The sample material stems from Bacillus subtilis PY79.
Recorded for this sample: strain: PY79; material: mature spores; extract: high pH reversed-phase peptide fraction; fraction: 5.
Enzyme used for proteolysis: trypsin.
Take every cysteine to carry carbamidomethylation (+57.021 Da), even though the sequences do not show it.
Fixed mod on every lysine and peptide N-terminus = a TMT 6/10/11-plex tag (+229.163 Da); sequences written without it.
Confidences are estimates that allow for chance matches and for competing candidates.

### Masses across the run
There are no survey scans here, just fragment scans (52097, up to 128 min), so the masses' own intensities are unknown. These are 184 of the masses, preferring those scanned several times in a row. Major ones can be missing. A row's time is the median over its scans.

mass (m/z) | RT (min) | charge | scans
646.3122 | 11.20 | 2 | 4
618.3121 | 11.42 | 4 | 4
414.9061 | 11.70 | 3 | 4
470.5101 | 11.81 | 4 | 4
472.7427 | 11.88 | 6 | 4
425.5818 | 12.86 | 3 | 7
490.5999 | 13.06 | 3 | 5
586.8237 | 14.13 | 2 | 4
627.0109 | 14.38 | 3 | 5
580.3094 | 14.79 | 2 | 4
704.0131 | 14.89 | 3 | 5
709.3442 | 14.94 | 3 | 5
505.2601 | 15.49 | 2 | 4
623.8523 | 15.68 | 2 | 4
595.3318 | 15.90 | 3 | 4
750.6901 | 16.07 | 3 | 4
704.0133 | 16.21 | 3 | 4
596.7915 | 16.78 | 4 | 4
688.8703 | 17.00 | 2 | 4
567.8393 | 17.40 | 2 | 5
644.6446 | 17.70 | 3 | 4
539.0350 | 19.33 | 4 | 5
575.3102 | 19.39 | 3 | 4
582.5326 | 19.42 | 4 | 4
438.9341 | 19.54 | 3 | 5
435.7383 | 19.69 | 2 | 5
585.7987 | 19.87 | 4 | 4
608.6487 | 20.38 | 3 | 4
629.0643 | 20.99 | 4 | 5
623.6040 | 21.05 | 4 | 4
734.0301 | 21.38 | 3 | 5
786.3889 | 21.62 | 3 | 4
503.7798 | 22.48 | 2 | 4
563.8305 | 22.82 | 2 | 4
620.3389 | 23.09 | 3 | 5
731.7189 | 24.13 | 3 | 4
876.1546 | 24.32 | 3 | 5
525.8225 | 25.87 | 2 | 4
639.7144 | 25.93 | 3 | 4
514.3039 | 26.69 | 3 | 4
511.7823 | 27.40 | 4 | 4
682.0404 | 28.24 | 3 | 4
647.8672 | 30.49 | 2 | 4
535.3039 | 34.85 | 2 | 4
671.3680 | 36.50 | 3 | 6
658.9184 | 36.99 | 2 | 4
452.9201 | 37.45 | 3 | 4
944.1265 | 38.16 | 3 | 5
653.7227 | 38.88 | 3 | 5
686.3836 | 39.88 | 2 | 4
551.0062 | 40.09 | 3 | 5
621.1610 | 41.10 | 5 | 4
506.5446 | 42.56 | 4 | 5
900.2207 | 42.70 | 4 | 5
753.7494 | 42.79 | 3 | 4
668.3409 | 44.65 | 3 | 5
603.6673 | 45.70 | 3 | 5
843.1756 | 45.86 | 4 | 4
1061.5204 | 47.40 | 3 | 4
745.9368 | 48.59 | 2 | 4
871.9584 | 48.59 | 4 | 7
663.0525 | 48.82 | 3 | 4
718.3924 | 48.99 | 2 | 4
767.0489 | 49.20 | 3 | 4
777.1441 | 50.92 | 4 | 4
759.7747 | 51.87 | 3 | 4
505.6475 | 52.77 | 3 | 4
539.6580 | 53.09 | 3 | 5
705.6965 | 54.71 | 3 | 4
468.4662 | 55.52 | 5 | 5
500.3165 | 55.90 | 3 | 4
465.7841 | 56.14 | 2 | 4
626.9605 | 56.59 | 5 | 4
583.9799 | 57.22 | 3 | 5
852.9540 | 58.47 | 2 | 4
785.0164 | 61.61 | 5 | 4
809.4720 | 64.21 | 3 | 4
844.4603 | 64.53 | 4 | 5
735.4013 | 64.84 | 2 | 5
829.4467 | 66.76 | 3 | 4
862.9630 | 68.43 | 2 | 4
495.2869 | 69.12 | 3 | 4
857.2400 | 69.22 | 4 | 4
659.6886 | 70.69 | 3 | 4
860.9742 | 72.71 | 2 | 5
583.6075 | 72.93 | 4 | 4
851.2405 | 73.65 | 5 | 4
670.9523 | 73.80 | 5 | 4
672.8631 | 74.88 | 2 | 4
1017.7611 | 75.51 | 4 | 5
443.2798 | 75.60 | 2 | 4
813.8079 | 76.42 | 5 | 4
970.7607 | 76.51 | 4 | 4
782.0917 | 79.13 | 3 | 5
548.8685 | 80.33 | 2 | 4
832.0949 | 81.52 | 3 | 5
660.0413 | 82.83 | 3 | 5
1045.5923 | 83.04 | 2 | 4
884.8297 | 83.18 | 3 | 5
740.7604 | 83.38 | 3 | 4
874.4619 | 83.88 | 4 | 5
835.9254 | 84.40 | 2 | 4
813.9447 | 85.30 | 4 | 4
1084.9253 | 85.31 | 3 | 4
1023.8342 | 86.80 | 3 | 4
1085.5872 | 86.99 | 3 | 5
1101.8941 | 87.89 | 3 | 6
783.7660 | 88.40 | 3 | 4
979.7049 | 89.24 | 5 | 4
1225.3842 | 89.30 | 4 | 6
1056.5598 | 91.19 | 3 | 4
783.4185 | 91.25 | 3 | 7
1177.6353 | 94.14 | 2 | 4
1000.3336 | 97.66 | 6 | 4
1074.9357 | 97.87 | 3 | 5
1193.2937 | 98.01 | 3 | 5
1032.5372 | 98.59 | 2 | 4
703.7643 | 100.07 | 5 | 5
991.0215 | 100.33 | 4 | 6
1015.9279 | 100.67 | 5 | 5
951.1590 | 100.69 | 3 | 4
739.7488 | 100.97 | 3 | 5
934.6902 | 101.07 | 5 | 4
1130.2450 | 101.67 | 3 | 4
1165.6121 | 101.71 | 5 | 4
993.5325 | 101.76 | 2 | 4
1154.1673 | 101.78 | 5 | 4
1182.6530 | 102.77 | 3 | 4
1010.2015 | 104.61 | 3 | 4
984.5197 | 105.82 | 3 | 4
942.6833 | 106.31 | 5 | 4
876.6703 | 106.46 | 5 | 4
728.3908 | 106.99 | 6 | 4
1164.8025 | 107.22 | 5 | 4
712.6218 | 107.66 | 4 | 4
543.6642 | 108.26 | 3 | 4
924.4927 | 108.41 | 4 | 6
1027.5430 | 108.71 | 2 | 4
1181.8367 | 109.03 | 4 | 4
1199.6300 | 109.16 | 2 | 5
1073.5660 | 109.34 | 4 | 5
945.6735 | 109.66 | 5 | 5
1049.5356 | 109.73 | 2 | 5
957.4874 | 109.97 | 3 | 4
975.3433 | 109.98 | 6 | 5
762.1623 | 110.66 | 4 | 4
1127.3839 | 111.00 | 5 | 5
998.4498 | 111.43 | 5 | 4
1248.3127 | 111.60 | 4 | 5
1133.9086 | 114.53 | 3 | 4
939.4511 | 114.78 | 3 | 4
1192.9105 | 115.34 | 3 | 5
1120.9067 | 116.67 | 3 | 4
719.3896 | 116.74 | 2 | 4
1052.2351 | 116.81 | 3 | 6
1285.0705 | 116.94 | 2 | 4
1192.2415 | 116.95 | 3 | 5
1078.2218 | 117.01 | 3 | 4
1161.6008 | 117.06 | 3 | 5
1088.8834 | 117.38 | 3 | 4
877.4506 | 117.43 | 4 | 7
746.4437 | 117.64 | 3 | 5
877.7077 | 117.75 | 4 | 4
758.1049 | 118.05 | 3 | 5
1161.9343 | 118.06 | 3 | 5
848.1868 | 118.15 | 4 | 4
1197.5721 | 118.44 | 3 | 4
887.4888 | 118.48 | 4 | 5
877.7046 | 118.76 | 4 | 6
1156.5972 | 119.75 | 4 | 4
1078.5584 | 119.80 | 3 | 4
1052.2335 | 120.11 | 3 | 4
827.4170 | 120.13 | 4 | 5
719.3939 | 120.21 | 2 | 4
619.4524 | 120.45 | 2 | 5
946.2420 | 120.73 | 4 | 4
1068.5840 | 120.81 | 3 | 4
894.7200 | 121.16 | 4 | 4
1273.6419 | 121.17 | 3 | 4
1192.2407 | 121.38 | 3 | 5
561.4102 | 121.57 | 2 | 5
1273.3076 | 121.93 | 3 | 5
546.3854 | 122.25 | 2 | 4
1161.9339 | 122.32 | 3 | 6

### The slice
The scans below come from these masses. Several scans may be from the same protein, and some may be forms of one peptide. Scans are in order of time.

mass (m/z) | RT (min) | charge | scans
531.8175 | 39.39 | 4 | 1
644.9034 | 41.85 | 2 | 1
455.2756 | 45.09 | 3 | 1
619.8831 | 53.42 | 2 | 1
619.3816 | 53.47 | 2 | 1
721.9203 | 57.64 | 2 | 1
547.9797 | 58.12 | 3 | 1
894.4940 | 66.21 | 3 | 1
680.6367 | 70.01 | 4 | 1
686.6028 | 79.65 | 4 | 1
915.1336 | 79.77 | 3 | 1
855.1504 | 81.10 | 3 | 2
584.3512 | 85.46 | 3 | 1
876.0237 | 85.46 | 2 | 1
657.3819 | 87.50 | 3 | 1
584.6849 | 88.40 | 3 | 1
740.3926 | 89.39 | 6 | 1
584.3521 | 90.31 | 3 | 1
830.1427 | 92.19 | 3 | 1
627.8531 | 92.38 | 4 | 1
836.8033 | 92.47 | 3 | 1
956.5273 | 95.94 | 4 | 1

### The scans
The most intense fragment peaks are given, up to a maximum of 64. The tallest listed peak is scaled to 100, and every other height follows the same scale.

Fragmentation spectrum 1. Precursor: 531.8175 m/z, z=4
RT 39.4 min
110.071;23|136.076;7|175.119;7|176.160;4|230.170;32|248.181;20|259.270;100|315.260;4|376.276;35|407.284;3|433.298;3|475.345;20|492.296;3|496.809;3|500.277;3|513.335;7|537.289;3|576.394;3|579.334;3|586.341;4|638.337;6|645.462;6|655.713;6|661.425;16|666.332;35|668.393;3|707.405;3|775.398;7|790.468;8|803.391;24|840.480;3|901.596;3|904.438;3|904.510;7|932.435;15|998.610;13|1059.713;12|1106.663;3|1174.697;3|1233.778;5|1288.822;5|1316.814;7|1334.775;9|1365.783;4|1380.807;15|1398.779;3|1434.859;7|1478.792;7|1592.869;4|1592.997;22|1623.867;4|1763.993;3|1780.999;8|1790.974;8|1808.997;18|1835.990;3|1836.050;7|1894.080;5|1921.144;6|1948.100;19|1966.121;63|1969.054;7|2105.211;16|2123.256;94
Fragment annotation:
136.076	Imm-Y
175.119	y1
230.170	tag ion
315.260	a1
586.341	b3
645.462	y3
1106.663	b5
1478.792	b8
1780.999	y10
1836.050	b9
2123.256	prec
First choice: INEYKEQDKIR via the M+1 peak
How sure: likely, 70%
From: Surfactin synthase subunit 3 (srfAC, Q08787), if the peptide is right

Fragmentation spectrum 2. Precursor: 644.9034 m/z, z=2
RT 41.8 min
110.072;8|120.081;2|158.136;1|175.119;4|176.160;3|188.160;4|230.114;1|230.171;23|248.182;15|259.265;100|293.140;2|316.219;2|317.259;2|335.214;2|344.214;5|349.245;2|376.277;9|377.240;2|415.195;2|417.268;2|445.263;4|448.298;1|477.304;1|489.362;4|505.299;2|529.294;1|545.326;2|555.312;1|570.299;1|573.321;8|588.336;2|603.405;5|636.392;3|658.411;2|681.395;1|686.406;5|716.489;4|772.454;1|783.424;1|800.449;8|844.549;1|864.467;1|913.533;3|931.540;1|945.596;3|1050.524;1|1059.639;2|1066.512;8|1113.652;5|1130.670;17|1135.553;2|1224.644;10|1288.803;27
Fragment annotation:
230.171	tag ion
316.219	a1
344.214	b1
376.277	y1
417.268	a2
445.263	b2
489.362	y2
545.326	a3
555.312	b3-H2O
573.321	b3
603.405	y3
636.392	prec-NH3(2+)
658.411	a4
686.406	b4
716.489	y4
772.454	a5
783.424	b5-NH3
800.449	b5
844.549	y5
913.533	b6
945.596	y6
1288.803	prec
First choice: NTQLNLK
How sure: confident, 99%
From: Teichuronic acid biosynthesis protein TuaF (tuaF, O32269)

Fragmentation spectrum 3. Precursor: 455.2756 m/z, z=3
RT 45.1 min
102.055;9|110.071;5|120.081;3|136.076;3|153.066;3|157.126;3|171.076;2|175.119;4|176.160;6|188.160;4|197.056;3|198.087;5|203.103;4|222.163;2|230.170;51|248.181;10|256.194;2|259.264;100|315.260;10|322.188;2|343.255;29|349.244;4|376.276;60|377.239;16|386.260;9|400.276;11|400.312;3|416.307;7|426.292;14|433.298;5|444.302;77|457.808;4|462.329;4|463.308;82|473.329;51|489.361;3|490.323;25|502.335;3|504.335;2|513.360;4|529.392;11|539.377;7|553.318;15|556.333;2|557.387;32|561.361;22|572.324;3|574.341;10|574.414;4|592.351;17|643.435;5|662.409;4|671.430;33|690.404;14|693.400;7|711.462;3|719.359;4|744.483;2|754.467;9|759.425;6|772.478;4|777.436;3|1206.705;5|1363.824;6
Fragment annotation:
102.055	Imm-E
230.170	tag ion
315.260	a1
343.255	b1
376.276	y1
416.307	a2
426.292	b2-H2O
444.302	b2
463.308	y2
529.392	a3
539.377	b3-H2O
557.387	b3
574.341	y3-H2O
592.351	y3
643.435	a4
671.430	b4
693.400	y4
744.483	a5
754.467	b5-H2O
772.478	b5
1363.824	prec
First choice: LTINTESK
How sure: probable, 90%
From: Teichuronic acid biosynthesis protein TuaF (tuaF, O32269)

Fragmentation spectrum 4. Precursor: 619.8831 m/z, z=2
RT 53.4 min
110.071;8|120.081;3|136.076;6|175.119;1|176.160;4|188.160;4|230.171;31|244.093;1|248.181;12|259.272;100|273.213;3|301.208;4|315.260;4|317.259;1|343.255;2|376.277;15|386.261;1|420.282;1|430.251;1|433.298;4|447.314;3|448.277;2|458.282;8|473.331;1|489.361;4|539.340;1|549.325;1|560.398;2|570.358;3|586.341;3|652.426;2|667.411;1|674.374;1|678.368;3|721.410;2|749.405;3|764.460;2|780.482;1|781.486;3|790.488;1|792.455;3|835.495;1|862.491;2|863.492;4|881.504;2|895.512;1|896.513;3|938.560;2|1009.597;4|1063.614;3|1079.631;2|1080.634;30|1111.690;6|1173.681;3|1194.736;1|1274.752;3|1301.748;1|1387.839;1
Fragment annotation:
120.081	Imm-F
230.171	tag ion
273.213	a1
301.208	b1
376.277	y1
420.282	a2
447.314	y2
448.277	b2
549.325	b3
560.398	y3
678.368	b4
790.488	y5
862.491	b6
863.492	b6 iso1
First choice: AFTELAK via the M+1 peak
How sure: likely, 80%
From: Surfactin synthase subunit 3 (srfAC, Q08787), if the peptide is right

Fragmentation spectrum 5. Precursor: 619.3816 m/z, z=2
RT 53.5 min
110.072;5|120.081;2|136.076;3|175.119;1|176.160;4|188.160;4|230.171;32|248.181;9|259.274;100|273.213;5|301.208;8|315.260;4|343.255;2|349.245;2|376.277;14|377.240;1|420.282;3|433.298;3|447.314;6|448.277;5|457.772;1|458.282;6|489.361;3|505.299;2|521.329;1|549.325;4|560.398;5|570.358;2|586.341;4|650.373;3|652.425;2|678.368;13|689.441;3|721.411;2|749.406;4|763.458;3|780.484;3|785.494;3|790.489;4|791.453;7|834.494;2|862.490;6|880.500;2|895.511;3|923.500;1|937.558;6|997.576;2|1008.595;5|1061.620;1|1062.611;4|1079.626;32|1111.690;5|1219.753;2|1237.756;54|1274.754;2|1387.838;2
Fragment annotation:
120.081	Imm-F
230.171	tag ion
273.213	a1
301.208	b1
376.277	y1
420.282	a2
447.314	y2
448.277	b2
521.329	a3
549.325	b3
560.398	y3
650.373	a4
678.368	b4
689.441	y4
763.458	a5
790.489	y5
791.453	b5
834.494	a6
862.490	b6
937.558	y6
1237.756	prec
First choice: AFTELAK
How sure: confident, 99%
From: Surfactin synthase subunit 3 (srfAC, Q08787)

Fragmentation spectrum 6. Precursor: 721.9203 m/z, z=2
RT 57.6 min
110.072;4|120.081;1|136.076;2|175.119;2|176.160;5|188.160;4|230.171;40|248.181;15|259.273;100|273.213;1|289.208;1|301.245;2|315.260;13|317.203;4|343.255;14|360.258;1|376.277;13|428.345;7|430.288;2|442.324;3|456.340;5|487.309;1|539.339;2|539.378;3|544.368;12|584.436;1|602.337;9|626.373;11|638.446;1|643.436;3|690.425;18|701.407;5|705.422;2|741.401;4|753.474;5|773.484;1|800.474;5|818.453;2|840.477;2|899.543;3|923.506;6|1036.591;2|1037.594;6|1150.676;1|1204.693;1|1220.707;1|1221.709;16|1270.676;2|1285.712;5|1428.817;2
Fragment annotation:
136.076	Imm-Y
230.171	tag ion
315.260	a1
343.255	b1
376.277	y1
428.345	a2
456.340	b2
539.339	y2
539.378	b3-CH4SO
626.373	y3
638.446	b4-CH4SO
741.401	y4
753.474	b5-CH4SO
840.477	y5
923.506	y6-CH4SO
1036.591	y7-CH4SO
First choice: IIM[Oxidation]VDSYK
How sure: probable, 85%
Not ruled out: LIM[Oxidation]VDSYK (unlikely, 10%)
The sequence fits with Ile and with Leu.
From: Surfactin synthase subunit 3 (srfAC, Q08787)

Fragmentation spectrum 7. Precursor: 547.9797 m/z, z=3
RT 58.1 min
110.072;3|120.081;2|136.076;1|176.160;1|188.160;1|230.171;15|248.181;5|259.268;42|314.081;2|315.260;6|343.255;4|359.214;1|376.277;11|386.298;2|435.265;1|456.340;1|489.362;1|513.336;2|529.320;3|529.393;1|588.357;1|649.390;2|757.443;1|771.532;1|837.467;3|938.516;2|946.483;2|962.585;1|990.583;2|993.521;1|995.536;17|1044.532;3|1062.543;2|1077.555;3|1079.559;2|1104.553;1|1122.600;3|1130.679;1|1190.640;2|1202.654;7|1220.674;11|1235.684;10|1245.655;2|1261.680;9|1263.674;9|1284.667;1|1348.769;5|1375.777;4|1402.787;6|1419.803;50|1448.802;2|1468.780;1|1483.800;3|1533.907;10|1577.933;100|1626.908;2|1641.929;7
Fragment annotation: -
First choice: unidentified

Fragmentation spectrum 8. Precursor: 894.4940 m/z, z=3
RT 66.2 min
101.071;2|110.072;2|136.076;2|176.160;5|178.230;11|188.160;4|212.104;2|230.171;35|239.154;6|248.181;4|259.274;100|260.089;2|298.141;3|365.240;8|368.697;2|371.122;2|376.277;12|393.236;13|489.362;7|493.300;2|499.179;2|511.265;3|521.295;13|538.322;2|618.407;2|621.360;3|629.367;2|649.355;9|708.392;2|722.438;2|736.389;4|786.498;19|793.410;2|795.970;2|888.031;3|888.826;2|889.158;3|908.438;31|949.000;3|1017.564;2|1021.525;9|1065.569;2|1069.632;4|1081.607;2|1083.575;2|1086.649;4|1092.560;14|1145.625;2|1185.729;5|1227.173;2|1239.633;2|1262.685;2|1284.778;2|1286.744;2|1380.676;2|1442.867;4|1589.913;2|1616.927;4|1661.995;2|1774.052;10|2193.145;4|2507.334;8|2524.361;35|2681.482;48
Fragment annotation:
101.071	Imm-Q
136.076	Imm-Y
230.171	tag ion
260.089	int. SGD
298.141	int. PAE
365.240	a1
376.277	y1
393.236	b1
489.362	y2
493.300	a2
521.295	b2
618.407	y3
621.360	a3
649.355	b3
708.392	a4
736.389	b4
786.498	y5
793.410	b5
888.826	prec-NH3(3+)
889.158	prec-NH3(3+) iso1
908.438	b6
1021.525	b7
1069.632	y8-NH3
1086.649	y8
1092.560	b8
1185.729	y9
1239.633	b9
1284.778	y10
1380.676	b11-NH3
1442.867	y12
1589.913	y13
1774.052	y15
2193.145	b19
2681.482	prec
First choice: YQQSGDLAFGTVVSGRPAEIK
How sure: confident, 99%
From: Surfactin synthase subunit 3 (srfAC, Q08787)

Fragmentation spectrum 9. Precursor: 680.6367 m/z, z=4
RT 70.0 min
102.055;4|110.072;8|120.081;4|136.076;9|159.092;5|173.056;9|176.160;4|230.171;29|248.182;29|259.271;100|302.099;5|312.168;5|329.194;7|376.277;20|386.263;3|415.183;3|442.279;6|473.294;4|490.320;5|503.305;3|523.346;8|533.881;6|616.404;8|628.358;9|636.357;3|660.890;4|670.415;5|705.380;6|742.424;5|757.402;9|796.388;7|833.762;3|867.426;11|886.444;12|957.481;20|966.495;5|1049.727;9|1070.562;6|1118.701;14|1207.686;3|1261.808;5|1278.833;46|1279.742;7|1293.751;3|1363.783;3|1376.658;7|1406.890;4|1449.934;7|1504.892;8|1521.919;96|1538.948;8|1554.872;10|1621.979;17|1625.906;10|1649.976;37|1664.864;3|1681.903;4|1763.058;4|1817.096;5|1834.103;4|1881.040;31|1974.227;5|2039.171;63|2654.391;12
Fragment annotation:
102.055	Imm-E
159.092	Imm-W
230.171	tag ion
312.168	y3-NH3
329.194	y3
442.279	y4
533.881	b5(2+)
628.358	y5
757.402	y6
886.444	y7
957.481	y8
1049.727	b5-NH3
1070.562	y9
1261.808	b7-NH3
1278.833	b7
1406.890	b8
1504.892	b9-NH3
1521.919	b9
1621.979	a10
1649.976	b10
1763.058	b11
1834.103	b12
First choice: RLLPKPDQDQLAEEWIGPR
How sure: confident, 99%
From: Surfactin synthase subunit 3 (srfAC, Q08787)
Probably co-isolated: GVSYCAVCDGAFFK (3+, m/z 680.34): y1 376.277, b2 386.263, b3 473.294, y2 523.346, b4 636.357, y3 670.415, b5 796.388, b6 867.426, b7 966.495

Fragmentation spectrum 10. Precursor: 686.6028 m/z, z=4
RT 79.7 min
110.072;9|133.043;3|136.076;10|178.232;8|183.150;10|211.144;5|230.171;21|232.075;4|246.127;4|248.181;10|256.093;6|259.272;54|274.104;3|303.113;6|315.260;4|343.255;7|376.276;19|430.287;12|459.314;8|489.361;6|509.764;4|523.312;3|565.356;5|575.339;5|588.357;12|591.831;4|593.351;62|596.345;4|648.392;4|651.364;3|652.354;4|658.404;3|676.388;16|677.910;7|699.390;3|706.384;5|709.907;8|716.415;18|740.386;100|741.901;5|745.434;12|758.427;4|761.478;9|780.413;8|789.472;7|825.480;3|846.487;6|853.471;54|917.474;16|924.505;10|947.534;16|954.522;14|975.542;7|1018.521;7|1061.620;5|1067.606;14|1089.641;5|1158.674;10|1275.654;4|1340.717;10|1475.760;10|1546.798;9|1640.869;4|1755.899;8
Fragment annotation:
110.072	Imm-H
133.043	Imm-C(cam)
136.076	Imm-Y
230.171	tag ion
232.075	int. AC
256.093	int. ADS-H2O
274.104	int. ADS
303.113	int. AAC
315.260	a1
343.255	b1
376.276	y1
430.287	b2
459.314	y2-CH4SO
509.764	y6(2+)
523.312	y2
565.356	a3
575.339	b3-H2O
588.357	y3-CH4SO
593.351	b3
652.354	y3
676.388	b4-CH4SO
716.415	y4-CH4SO
740.386	b4
780.413	y4
789.472	b5-CH4SO
825.480	a5
853.471	b5
917.474	y5
924.505	b6
954.522	y6-CH4SO
975.542	b7-CH4SO
1018.521	y6
1067.606	y7-CH4SO
1340.717	y9-CH4SO
1475.760	y10
1546.798	y11
1640.869	y13-CH4SO
1755.899	y14-CH4SO
First choice: ISYM[Oxidation]LADSAAACLLTHQEM[Oxidation]K
How sure: confident, 99%
From: Surfactin synthase subunit 3 (srfAC, Q08787)

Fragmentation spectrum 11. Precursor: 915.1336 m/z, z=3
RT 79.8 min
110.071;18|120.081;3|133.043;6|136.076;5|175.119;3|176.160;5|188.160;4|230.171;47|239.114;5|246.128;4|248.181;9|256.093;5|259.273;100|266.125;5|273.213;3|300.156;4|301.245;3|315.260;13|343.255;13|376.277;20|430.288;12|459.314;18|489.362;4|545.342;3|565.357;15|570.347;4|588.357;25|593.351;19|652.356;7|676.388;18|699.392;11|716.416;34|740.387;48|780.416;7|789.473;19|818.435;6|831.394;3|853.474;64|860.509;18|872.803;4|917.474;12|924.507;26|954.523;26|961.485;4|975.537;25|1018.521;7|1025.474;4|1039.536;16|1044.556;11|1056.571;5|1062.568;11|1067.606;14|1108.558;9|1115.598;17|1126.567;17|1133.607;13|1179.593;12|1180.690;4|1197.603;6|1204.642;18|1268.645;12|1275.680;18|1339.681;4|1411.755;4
Same neutral mass as scan 10, in a different charge state and at about the same time. The peaks in common include scan 10's b4, b5, b6, y1, y3, y4, y5 and y6.
Fragment annotation:
110.071	Imm-H
133.043	Imm-C(cam)
136.076	Imm-Y
230.171	tag ion
300.156	int. LAD
315.260	a1
343.255	b1
376.277	y1
430.288	b2
459.314	y2-CH4SO
565.357	a3
588.357	y3-CH4SO
593.351	b3
652.356	y3
676.388	b4-CH4SO
716.416	y4-CH4SO
740.387	b4
780.416	y4
789.473	b5-CH4SO
853.474	b5
860.509	b6-CH4SO
917.474	y5
924.507	b6
954.523	y6-CH4SO
975.537	b7-CH4SO
1018.521	y6
1039.536	b7
1062.568	b8-CH4SO
1067.606	y7-CH4SO
1108.558	b8-H2O
1126.567	b8
1133.607	b9-CH4SO
1179.593	b9-H2O
1180.690	y8-CH4SO
1197.603	b9
1204.642	b10-CH4SO
1268.645	b10
1275.680	b11-CH4SO
1339.681	b11
1411.755	y10-CH4SO
First choice: ISYM[Oxidation]LADSAAACLLTHQEM[Oxidation]K
How sure: confident, 99%
From: Surfactin synthase subunit 3 (srfAC, Q08787)

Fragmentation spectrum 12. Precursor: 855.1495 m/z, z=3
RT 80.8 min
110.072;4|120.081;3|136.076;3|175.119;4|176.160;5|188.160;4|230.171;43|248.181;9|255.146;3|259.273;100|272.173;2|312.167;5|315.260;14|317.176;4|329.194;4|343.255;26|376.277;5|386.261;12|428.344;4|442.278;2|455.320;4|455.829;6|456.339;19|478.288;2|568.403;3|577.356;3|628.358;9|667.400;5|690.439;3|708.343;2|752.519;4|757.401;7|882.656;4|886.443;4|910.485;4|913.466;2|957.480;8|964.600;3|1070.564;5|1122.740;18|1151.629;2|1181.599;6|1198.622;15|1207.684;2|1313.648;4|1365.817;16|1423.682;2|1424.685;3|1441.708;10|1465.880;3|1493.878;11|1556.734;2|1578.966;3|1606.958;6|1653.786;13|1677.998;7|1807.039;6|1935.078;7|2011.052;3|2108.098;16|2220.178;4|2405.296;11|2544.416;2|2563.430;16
Compared with scan 9, this peptide measures about 156.09 Da lighter. Recurring here: that scan's y3, y4, y5, y6, y7, y8 and y9. Moved by the same mass, divided by the ion's charge: that scan's b5(2+) to 455.829 (b4(2+) here), b7 to 1122.740 (b6 here), b9 to 1365.817 (b8 here), b10 to 1493.878 (b9 here), b11 to 1606.958 (b10 here).
Fragment annotation:
175.119	y1
230.171	tag ion
255.146	y2-NH3
272.173	y2
312.167	y3-NH3
315.260	a1
329.194	y3
343.255	b1
428.344	a2
442.278	y4
455.320	int. PK
455.829	b4(2+)
456.339	b2
568.403	int. LPK
628.358	y5
667.400	int. PKPD
757.401	y6
886.443	y7
910.485	int. PKPDQD
957.480	y8
1070.564	y9
1122.740	b6
1181.599	y10-NH3
1198.622	y10
1313.648	y11
1365.817	b8
1424.685	y12-NH3
1441.708	y12
1465.880	a9
1493.878	b9
1556.734	y13
1578.966	a10
1606.958	b10
1653.786	y14
1677.998	b11
1807.039	b12
2011.052	y15
2108.098	y16
2563.430	prec
First choice: LLPKPDQDQLAEEWIGPR
How sure: confident, 99%
From: Surfactin synthase subunit 3 (srfAC, Q08787)

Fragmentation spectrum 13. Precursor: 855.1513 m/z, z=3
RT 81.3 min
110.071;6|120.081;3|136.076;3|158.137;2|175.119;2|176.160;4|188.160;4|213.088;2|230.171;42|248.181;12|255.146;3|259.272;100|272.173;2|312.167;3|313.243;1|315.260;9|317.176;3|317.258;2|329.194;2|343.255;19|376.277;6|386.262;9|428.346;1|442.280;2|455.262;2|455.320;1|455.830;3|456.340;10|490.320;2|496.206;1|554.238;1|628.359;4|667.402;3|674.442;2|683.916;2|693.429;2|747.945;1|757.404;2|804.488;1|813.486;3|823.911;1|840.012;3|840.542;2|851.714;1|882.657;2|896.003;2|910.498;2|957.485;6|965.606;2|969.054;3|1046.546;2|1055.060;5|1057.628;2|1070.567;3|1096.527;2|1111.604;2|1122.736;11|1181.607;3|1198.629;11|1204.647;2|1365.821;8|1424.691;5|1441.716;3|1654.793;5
The same precursor as scan 12. Recurring here: that scan's y3, y4, y5, y6, y8, y9, y10 and y12.
Fragment annotation:
175.119	y1
230.171	tag ion
255.146	y2-NH3
272.173	y2
312.167	y3-NH3
315.260	a1
329.194	y3
343.255	b1
428.346	a2
442.280	y4
455.830	b4(2+)
456.340	b2
628.359	y5
667.402	int. PKPD
757.404	y6
957.485	y8
1070.567	y9
1122.736	b6
1181.607	y10-NH3
1198.629	y10
1365.821	b8
1424.691	y12-NH3
1441.716	y12
First choice: LLPKPDQDQLAEEWIGPR
How sure: confident, 99%
From: Surfactin synthase subunit 3 (srfAC, Q08787)

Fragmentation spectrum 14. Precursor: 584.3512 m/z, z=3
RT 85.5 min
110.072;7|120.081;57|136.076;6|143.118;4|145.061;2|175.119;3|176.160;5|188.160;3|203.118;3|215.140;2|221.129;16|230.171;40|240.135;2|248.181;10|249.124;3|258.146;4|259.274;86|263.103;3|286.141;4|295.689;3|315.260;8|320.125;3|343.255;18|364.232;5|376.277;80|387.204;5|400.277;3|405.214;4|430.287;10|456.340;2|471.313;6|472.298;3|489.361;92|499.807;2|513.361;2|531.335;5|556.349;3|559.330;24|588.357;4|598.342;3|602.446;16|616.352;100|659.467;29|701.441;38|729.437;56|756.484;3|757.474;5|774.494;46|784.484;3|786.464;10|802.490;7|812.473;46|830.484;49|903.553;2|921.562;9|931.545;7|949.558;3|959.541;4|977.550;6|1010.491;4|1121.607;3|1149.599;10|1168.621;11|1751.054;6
Fragment annotation:
120.081	Imm-F
215.140	int. IT
221.129	int. TF-CO
230.171	tag ion
249.124	int. TF
263.103	int. FN[Deamidated]
286.141	int. N[Deamidated]GL
315.260	a1
320.125	int. FN[Deamidated]G
343.255	b1
376.277	y1
430.287	b2
489.361	y2
531.335	a3
559.330	b3
588.357	a4
598.342	b4-H2O
602.446	y3
616.352	b4
659.467	y4
701.441	a5
729.437	b5
757.474	y5-NH3
774.494	y5
802.490	a6
812.473	b6-H2O
830.484	b6
921.562	y6
949.558	a7
959.541	b7-H2O
977.550	b7
1121.607	a9
1149.599	b9
First choice: LSEGITFN[Deamidated]GLLK
How sure: confident, 99%
From: Surfactin synthase subunit 3 (srfAC, Q08787)

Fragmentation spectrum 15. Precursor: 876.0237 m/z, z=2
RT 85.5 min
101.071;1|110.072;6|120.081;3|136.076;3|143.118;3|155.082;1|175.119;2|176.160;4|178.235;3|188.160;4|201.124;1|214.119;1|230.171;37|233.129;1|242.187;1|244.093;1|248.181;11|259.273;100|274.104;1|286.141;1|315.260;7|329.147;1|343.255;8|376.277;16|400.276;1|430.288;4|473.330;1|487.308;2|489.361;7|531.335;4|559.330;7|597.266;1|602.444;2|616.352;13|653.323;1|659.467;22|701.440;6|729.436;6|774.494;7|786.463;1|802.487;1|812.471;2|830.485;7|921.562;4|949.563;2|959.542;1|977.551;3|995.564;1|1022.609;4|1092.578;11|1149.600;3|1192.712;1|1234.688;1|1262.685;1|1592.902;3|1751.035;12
The same neutral mass as scan 14, in a different charge state and at about the same time. Recurring here: scan 14's b7, b9, y1, y2, y3, y4, y5 and y6.
Fragment annotation:
120.081	Imm-F
230.171	tag ion
274.104	int. SEG
286.141	int. N[Deamidated]GL
315.260	a1
343.255	b1
376.277	y1
430.288	b2
489.361	y2
531.335	a3
559.330	b3
602.444	y3
616.352	b4
659.467	y4
701.440	a5
729.436	b5
774.494	y5
802.487	a6
812.471	b6-H2O
830.485	b6
921.562	y6
949.563	a7
959.542	b7-H2O
977.551	b7
1022.609	y7
1092.578	b8
1149.600	b9
1192.712	y9
1234.688	a10
1262.685	b10
1751.035	prec
First choice: LSEGITFN[Deamidated]GLLK
How sure: confident, 99%
From: Surfactin synthase subunit 3 (srfAC, Q08787)

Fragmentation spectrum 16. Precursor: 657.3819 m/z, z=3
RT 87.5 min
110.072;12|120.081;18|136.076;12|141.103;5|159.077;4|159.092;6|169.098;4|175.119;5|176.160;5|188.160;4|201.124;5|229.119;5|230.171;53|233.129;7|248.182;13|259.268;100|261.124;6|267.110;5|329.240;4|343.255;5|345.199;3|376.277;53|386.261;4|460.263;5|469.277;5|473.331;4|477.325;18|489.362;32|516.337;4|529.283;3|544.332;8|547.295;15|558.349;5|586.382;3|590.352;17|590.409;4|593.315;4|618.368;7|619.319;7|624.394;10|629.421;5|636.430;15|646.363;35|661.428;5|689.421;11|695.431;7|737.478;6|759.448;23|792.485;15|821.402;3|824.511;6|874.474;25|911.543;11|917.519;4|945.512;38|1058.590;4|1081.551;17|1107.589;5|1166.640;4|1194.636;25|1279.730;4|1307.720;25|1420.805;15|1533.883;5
Fragment annotation:
120.081	Imm-F
230.171	tag ion
376.277	y1
460.263	b2
489.362	y2
529.283	b3-H2O
547.295	b3
618.368	a4
636.430	y3
646.363	b4
737.478	y4
759.448	b5
824.511	y5
874.474	b6
911.543	y6
917.519	a7
945.512	b7
1058.590	b8
First choice: TESVLN[Deamidated]AISSTFLK via the M+1 peak
How sure: probable, 90%
From: Teichuronic acid biosynthesis protein TuaF (tuaF, O32269)

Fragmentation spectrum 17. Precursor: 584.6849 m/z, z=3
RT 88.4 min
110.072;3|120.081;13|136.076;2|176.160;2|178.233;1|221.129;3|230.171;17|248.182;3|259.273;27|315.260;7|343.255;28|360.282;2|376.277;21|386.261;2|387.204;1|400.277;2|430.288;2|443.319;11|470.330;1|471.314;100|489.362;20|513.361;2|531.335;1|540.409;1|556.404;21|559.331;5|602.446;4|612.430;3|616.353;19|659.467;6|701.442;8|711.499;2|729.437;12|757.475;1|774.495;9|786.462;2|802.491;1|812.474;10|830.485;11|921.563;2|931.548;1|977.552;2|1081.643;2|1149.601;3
Fragment annotation:
120.081	Imm-F
230.171	tag ion
315.260	a1
343.255	b1
376.277	y1
430.288	b2
489.362	y2
531.335	a3
559.331	b3
602.446	y3
616.353	b4
659.467	y4
701.442	a5
729.437	b5
757.475	y5-NH3
774.495	y5
802.491	a6
812.474	b6-H2O
830.485	b6
921.563	y6
977.552	b7
1149.601	b9
First choice: LSEGITFN[Deamidated]GLLK via the M+1 peak
How sure: probable, 90%
From: Surfactin synthase subunit 3 (srfAC, Q08787)

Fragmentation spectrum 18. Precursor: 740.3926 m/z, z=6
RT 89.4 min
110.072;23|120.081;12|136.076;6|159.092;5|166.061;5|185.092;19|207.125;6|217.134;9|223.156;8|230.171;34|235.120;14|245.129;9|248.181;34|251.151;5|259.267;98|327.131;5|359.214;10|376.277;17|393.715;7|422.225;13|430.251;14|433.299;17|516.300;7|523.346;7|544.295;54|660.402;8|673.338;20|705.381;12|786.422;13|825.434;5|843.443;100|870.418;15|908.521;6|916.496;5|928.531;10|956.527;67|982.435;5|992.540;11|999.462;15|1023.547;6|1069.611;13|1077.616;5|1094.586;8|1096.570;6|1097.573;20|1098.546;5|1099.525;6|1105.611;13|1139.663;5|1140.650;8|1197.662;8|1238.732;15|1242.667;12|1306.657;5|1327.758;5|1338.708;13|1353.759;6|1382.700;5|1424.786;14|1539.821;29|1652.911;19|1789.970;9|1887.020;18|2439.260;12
Fragment annotation: -
First choice: unassigned

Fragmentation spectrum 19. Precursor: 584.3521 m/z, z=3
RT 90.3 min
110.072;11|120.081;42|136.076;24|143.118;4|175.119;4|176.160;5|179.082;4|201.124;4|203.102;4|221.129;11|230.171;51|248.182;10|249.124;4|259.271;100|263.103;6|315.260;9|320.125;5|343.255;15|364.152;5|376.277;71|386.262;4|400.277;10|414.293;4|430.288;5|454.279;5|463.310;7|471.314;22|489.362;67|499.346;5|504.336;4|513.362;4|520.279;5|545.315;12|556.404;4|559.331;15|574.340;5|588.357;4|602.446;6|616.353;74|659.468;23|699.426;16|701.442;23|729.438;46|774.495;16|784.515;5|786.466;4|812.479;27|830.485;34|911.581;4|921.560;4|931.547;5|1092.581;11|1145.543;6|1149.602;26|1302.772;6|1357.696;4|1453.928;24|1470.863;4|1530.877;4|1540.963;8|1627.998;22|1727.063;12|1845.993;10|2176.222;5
The same neutral mass as scan 15, in a different charge state, but 5 min later. Shared peaks include that scan's b8, b9, y1, y2, y3, y4, y5 and y6.
Fragment annotation:
120.081	Imm-F
221.129	int. TF-CO
230.171	tag ion
249.124	int. TF
263.103	int. FN[Deamidated]
315.260	a1
320.125	int. FN[Deamidated]G
343.255	b1
364.152	int. TFN[Deamidated]
376.277	y1
430.288	b2
489.362	y2
559.331	b3
588.357	a4
602.446	y3
616.353	b4
659.468	y4
701.442	a5
729.438	b5
774.495	y5
812.479	b6-H2O
830.485	b6
921.560	y6
1092.581	b8
1149.602	b9
First choice: LSEGITFN[Deamidated]GLLK
How sure: confident, 99%
From: Surfactin synthase subunit 3 (srfAC, Q08787)

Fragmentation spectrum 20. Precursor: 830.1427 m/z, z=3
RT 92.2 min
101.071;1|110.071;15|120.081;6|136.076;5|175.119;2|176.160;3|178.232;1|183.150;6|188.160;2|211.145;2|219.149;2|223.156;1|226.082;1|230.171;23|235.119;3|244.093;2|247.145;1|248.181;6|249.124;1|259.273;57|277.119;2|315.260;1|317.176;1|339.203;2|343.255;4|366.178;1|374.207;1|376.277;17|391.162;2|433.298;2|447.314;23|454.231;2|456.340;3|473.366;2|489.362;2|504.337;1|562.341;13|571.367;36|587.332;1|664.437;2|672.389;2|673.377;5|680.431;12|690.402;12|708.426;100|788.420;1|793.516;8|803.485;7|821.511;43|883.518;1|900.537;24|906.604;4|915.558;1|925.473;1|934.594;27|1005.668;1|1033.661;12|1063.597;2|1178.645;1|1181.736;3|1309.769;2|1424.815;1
Fragment annotation:
101.071	Imm-Q
110.071	Imm-H
120.081	Imm-F
136.076	Imm-Y
183.150	int. PL-CO
211.145	int. PL
219.149	int. VF-CO
226.082	int. EN-H2O
230.171	tag ion
244.093	int. EN
247.145	int. VF
249.124	int. FE-CO
277.119	int. FE
315.260	a1
339.203	int. PLQ
343.255	b1
366.178	int. IDH
374.207	int. YPL
376.277	y1
391.162	int. FEN
447.314	y2
454.231	int. PLQD
456.340	b2
562.341	y3
571.367	b3
672.389	y4-H2O
673.377	y4-NH3
680.431	a4
690.402	y4
708.426	b4
793.516	a5
803.485	y5
821.511	b5
883.518	y6-NH3
900.537	y6
906.604	a6
934.594	b6
1005.668	a7
1033.661	b7
1063.597	y7
1309.769	b9
First choice: LIDHIIVFENYPLQDAK via the M+2 peak
How sure: likely, 80%
Not ruled out: LIDHIIVFEN[Deamidated]YPLQDAK via the M+1 peak (unlikely, 15%)
The 1 Da shift has two readings: isotope or deamidation.
From: Surfactin synthase subunit 3 (srfAC, Q08787)

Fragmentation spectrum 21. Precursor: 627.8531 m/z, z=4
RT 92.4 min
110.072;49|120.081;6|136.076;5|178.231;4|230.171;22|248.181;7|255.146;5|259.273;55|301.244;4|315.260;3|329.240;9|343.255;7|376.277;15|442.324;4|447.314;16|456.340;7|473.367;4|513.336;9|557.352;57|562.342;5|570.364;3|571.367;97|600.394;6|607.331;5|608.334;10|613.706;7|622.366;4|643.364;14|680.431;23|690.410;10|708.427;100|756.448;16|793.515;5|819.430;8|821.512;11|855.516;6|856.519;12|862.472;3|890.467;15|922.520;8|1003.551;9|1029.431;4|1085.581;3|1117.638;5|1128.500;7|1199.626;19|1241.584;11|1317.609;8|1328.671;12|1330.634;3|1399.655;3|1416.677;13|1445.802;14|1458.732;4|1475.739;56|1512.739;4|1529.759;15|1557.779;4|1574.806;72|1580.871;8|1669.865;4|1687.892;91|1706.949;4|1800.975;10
Fragment annotation: -
First choice: none found

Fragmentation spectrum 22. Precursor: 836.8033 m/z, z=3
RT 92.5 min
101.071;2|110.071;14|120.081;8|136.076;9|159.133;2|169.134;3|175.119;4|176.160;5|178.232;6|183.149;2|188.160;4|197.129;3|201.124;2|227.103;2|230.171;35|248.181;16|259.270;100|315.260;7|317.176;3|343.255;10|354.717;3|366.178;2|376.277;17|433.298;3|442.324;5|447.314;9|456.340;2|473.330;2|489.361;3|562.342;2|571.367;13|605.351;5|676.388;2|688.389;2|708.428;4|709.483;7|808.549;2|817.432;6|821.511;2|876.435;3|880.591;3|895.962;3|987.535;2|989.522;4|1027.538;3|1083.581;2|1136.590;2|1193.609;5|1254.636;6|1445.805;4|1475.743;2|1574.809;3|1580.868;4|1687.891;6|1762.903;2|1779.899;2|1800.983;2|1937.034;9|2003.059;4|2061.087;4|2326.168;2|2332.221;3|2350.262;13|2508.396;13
Fragment annotation: -
First choice: unidentified

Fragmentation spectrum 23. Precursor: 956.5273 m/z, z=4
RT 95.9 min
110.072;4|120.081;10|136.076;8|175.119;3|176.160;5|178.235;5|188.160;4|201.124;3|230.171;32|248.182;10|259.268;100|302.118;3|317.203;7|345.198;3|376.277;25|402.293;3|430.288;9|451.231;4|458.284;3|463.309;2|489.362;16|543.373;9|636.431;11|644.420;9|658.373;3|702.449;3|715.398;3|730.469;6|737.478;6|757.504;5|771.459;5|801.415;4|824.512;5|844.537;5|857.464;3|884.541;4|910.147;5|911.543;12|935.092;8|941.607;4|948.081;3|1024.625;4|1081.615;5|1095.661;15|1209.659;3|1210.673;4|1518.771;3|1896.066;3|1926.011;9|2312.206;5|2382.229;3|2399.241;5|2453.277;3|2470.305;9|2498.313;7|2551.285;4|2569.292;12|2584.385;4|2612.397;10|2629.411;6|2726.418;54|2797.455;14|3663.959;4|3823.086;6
Fragment annotation:
120.081	Imm-F
136.076	Imm-Y
201.124	int. LS
230.171	tag ion
317.203	b1
376.277	y1
402.293	a2
430.288	b2
489.362	y2
543.373	b3
636.431	y3
644.420	b4
737.478	y4
757.504	b5
824.512	y5
844.537	b6
911.543	y6
1024.625	y7
1095.661	y8
1209.659	b9
1210.673	b9 iso1
1896.066	y15
1926.011	b13
2312.206	b16
2382.229	b17-NH3
2399.241	b17
2470.305	a18
2498.313	b18
2726.418	b20
2797.455	b21
First choice: SLLTLSYSDEDKDRTESVLN[Deamidated]AISSTFLK via the M+2 peak
How sure: likely, 80%
Not ruled out: SLLTLSYSDEDKDRTESVLNAISSTFLK via the M+3 peak (unlikely, 5%)
The 1 Da shift has two readings: isotope or deamidation.
From: Teichuronic acid biosynthesis protein TuaF (tuaF, O32269)

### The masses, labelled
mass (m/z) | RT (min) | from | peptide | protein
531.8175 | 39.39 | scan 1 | INEYKEQDKIR via the M+1 peak (uncertain) | srfAC, if the peptide is right
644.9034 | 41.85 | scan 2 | NTQLNLK | tuaF
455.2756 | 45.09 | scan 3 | LTINTESK | tuaF
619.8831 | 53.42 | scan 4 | AFTELAK via the M+1 peak (uncertain) | srfAC, if the peptide is right
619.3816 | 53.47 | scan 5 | AFTELAK | srfAC
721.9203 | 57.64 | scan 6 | IIM[Oxidation]VDSYK | srfAC
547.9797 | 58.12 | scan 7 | unknown | -
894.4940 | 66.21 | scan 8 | YQQSGDLAFGTVVSGRPAEIK | srfAC
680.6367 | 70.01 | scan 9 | RLLPKPDQDQLAEEWIGPR | srfAC
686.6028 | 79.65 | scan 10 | ISYM[Oxidation]LADSAAACLLTHQEM[Oxidation]K | srfAC
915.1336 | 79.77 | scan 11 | ISYM[Oxidation]LADSAAACLLTHQEM[Oxidation]K | srfAC
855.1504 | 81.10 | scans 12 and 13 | LLPKPDQDQLAEEWIGPR | srfAC
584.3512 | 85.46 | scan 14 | LSEGITFN[Deamidated]GLLK | srfAC
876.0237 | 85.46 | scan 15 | LSEGITFN[Deamidated]GLLK | srfAC
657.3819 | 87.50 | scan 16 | TESVLN[Deamidated]AISSTFLK via the M+1 peak | tuaF
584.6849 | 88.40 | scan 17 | LSEGITFN[Deamidated]GLLK via the M+1 peak | srfAC
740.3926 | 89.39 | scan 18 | unknown | -
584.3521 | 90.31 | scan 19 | LSEGITFN[Deamidated]GLLK | srfAC
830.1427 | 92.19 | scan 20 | LIDHIIVFENYPLQDAK via the M+2 peak (uncertain) | srfAC
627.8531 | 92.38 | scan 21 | unknown | -
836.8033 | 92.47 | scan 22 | unknown | -
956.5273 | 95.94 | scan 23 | SLLTLSYSDEDKDRTESVLN[Deamidated]AISSTFLK via the M+2 peak (uncertain) | tuaF

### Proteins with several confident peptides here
- Scans 2, 3, 16 and 23: 4 peptides of Teichuronic acid biosynthesis protein TuaF (tuaF, O32269). These scans cover residues 94-129 and 171-177 of its 226 residues.
- Scans 5, 6, 8, 9, 10, 11, 12, 13, 14, 15, 17, 19 and 20: 8 peptides of Surfactin synthase subunit 3 (srfAC, Q08787). These scans cover residues 242-248, 269-289, 308-319, 348-364, 553-572, 952-970 and 1143-1150 of its 1275 residues. Scans 1 and 4 may belong here too.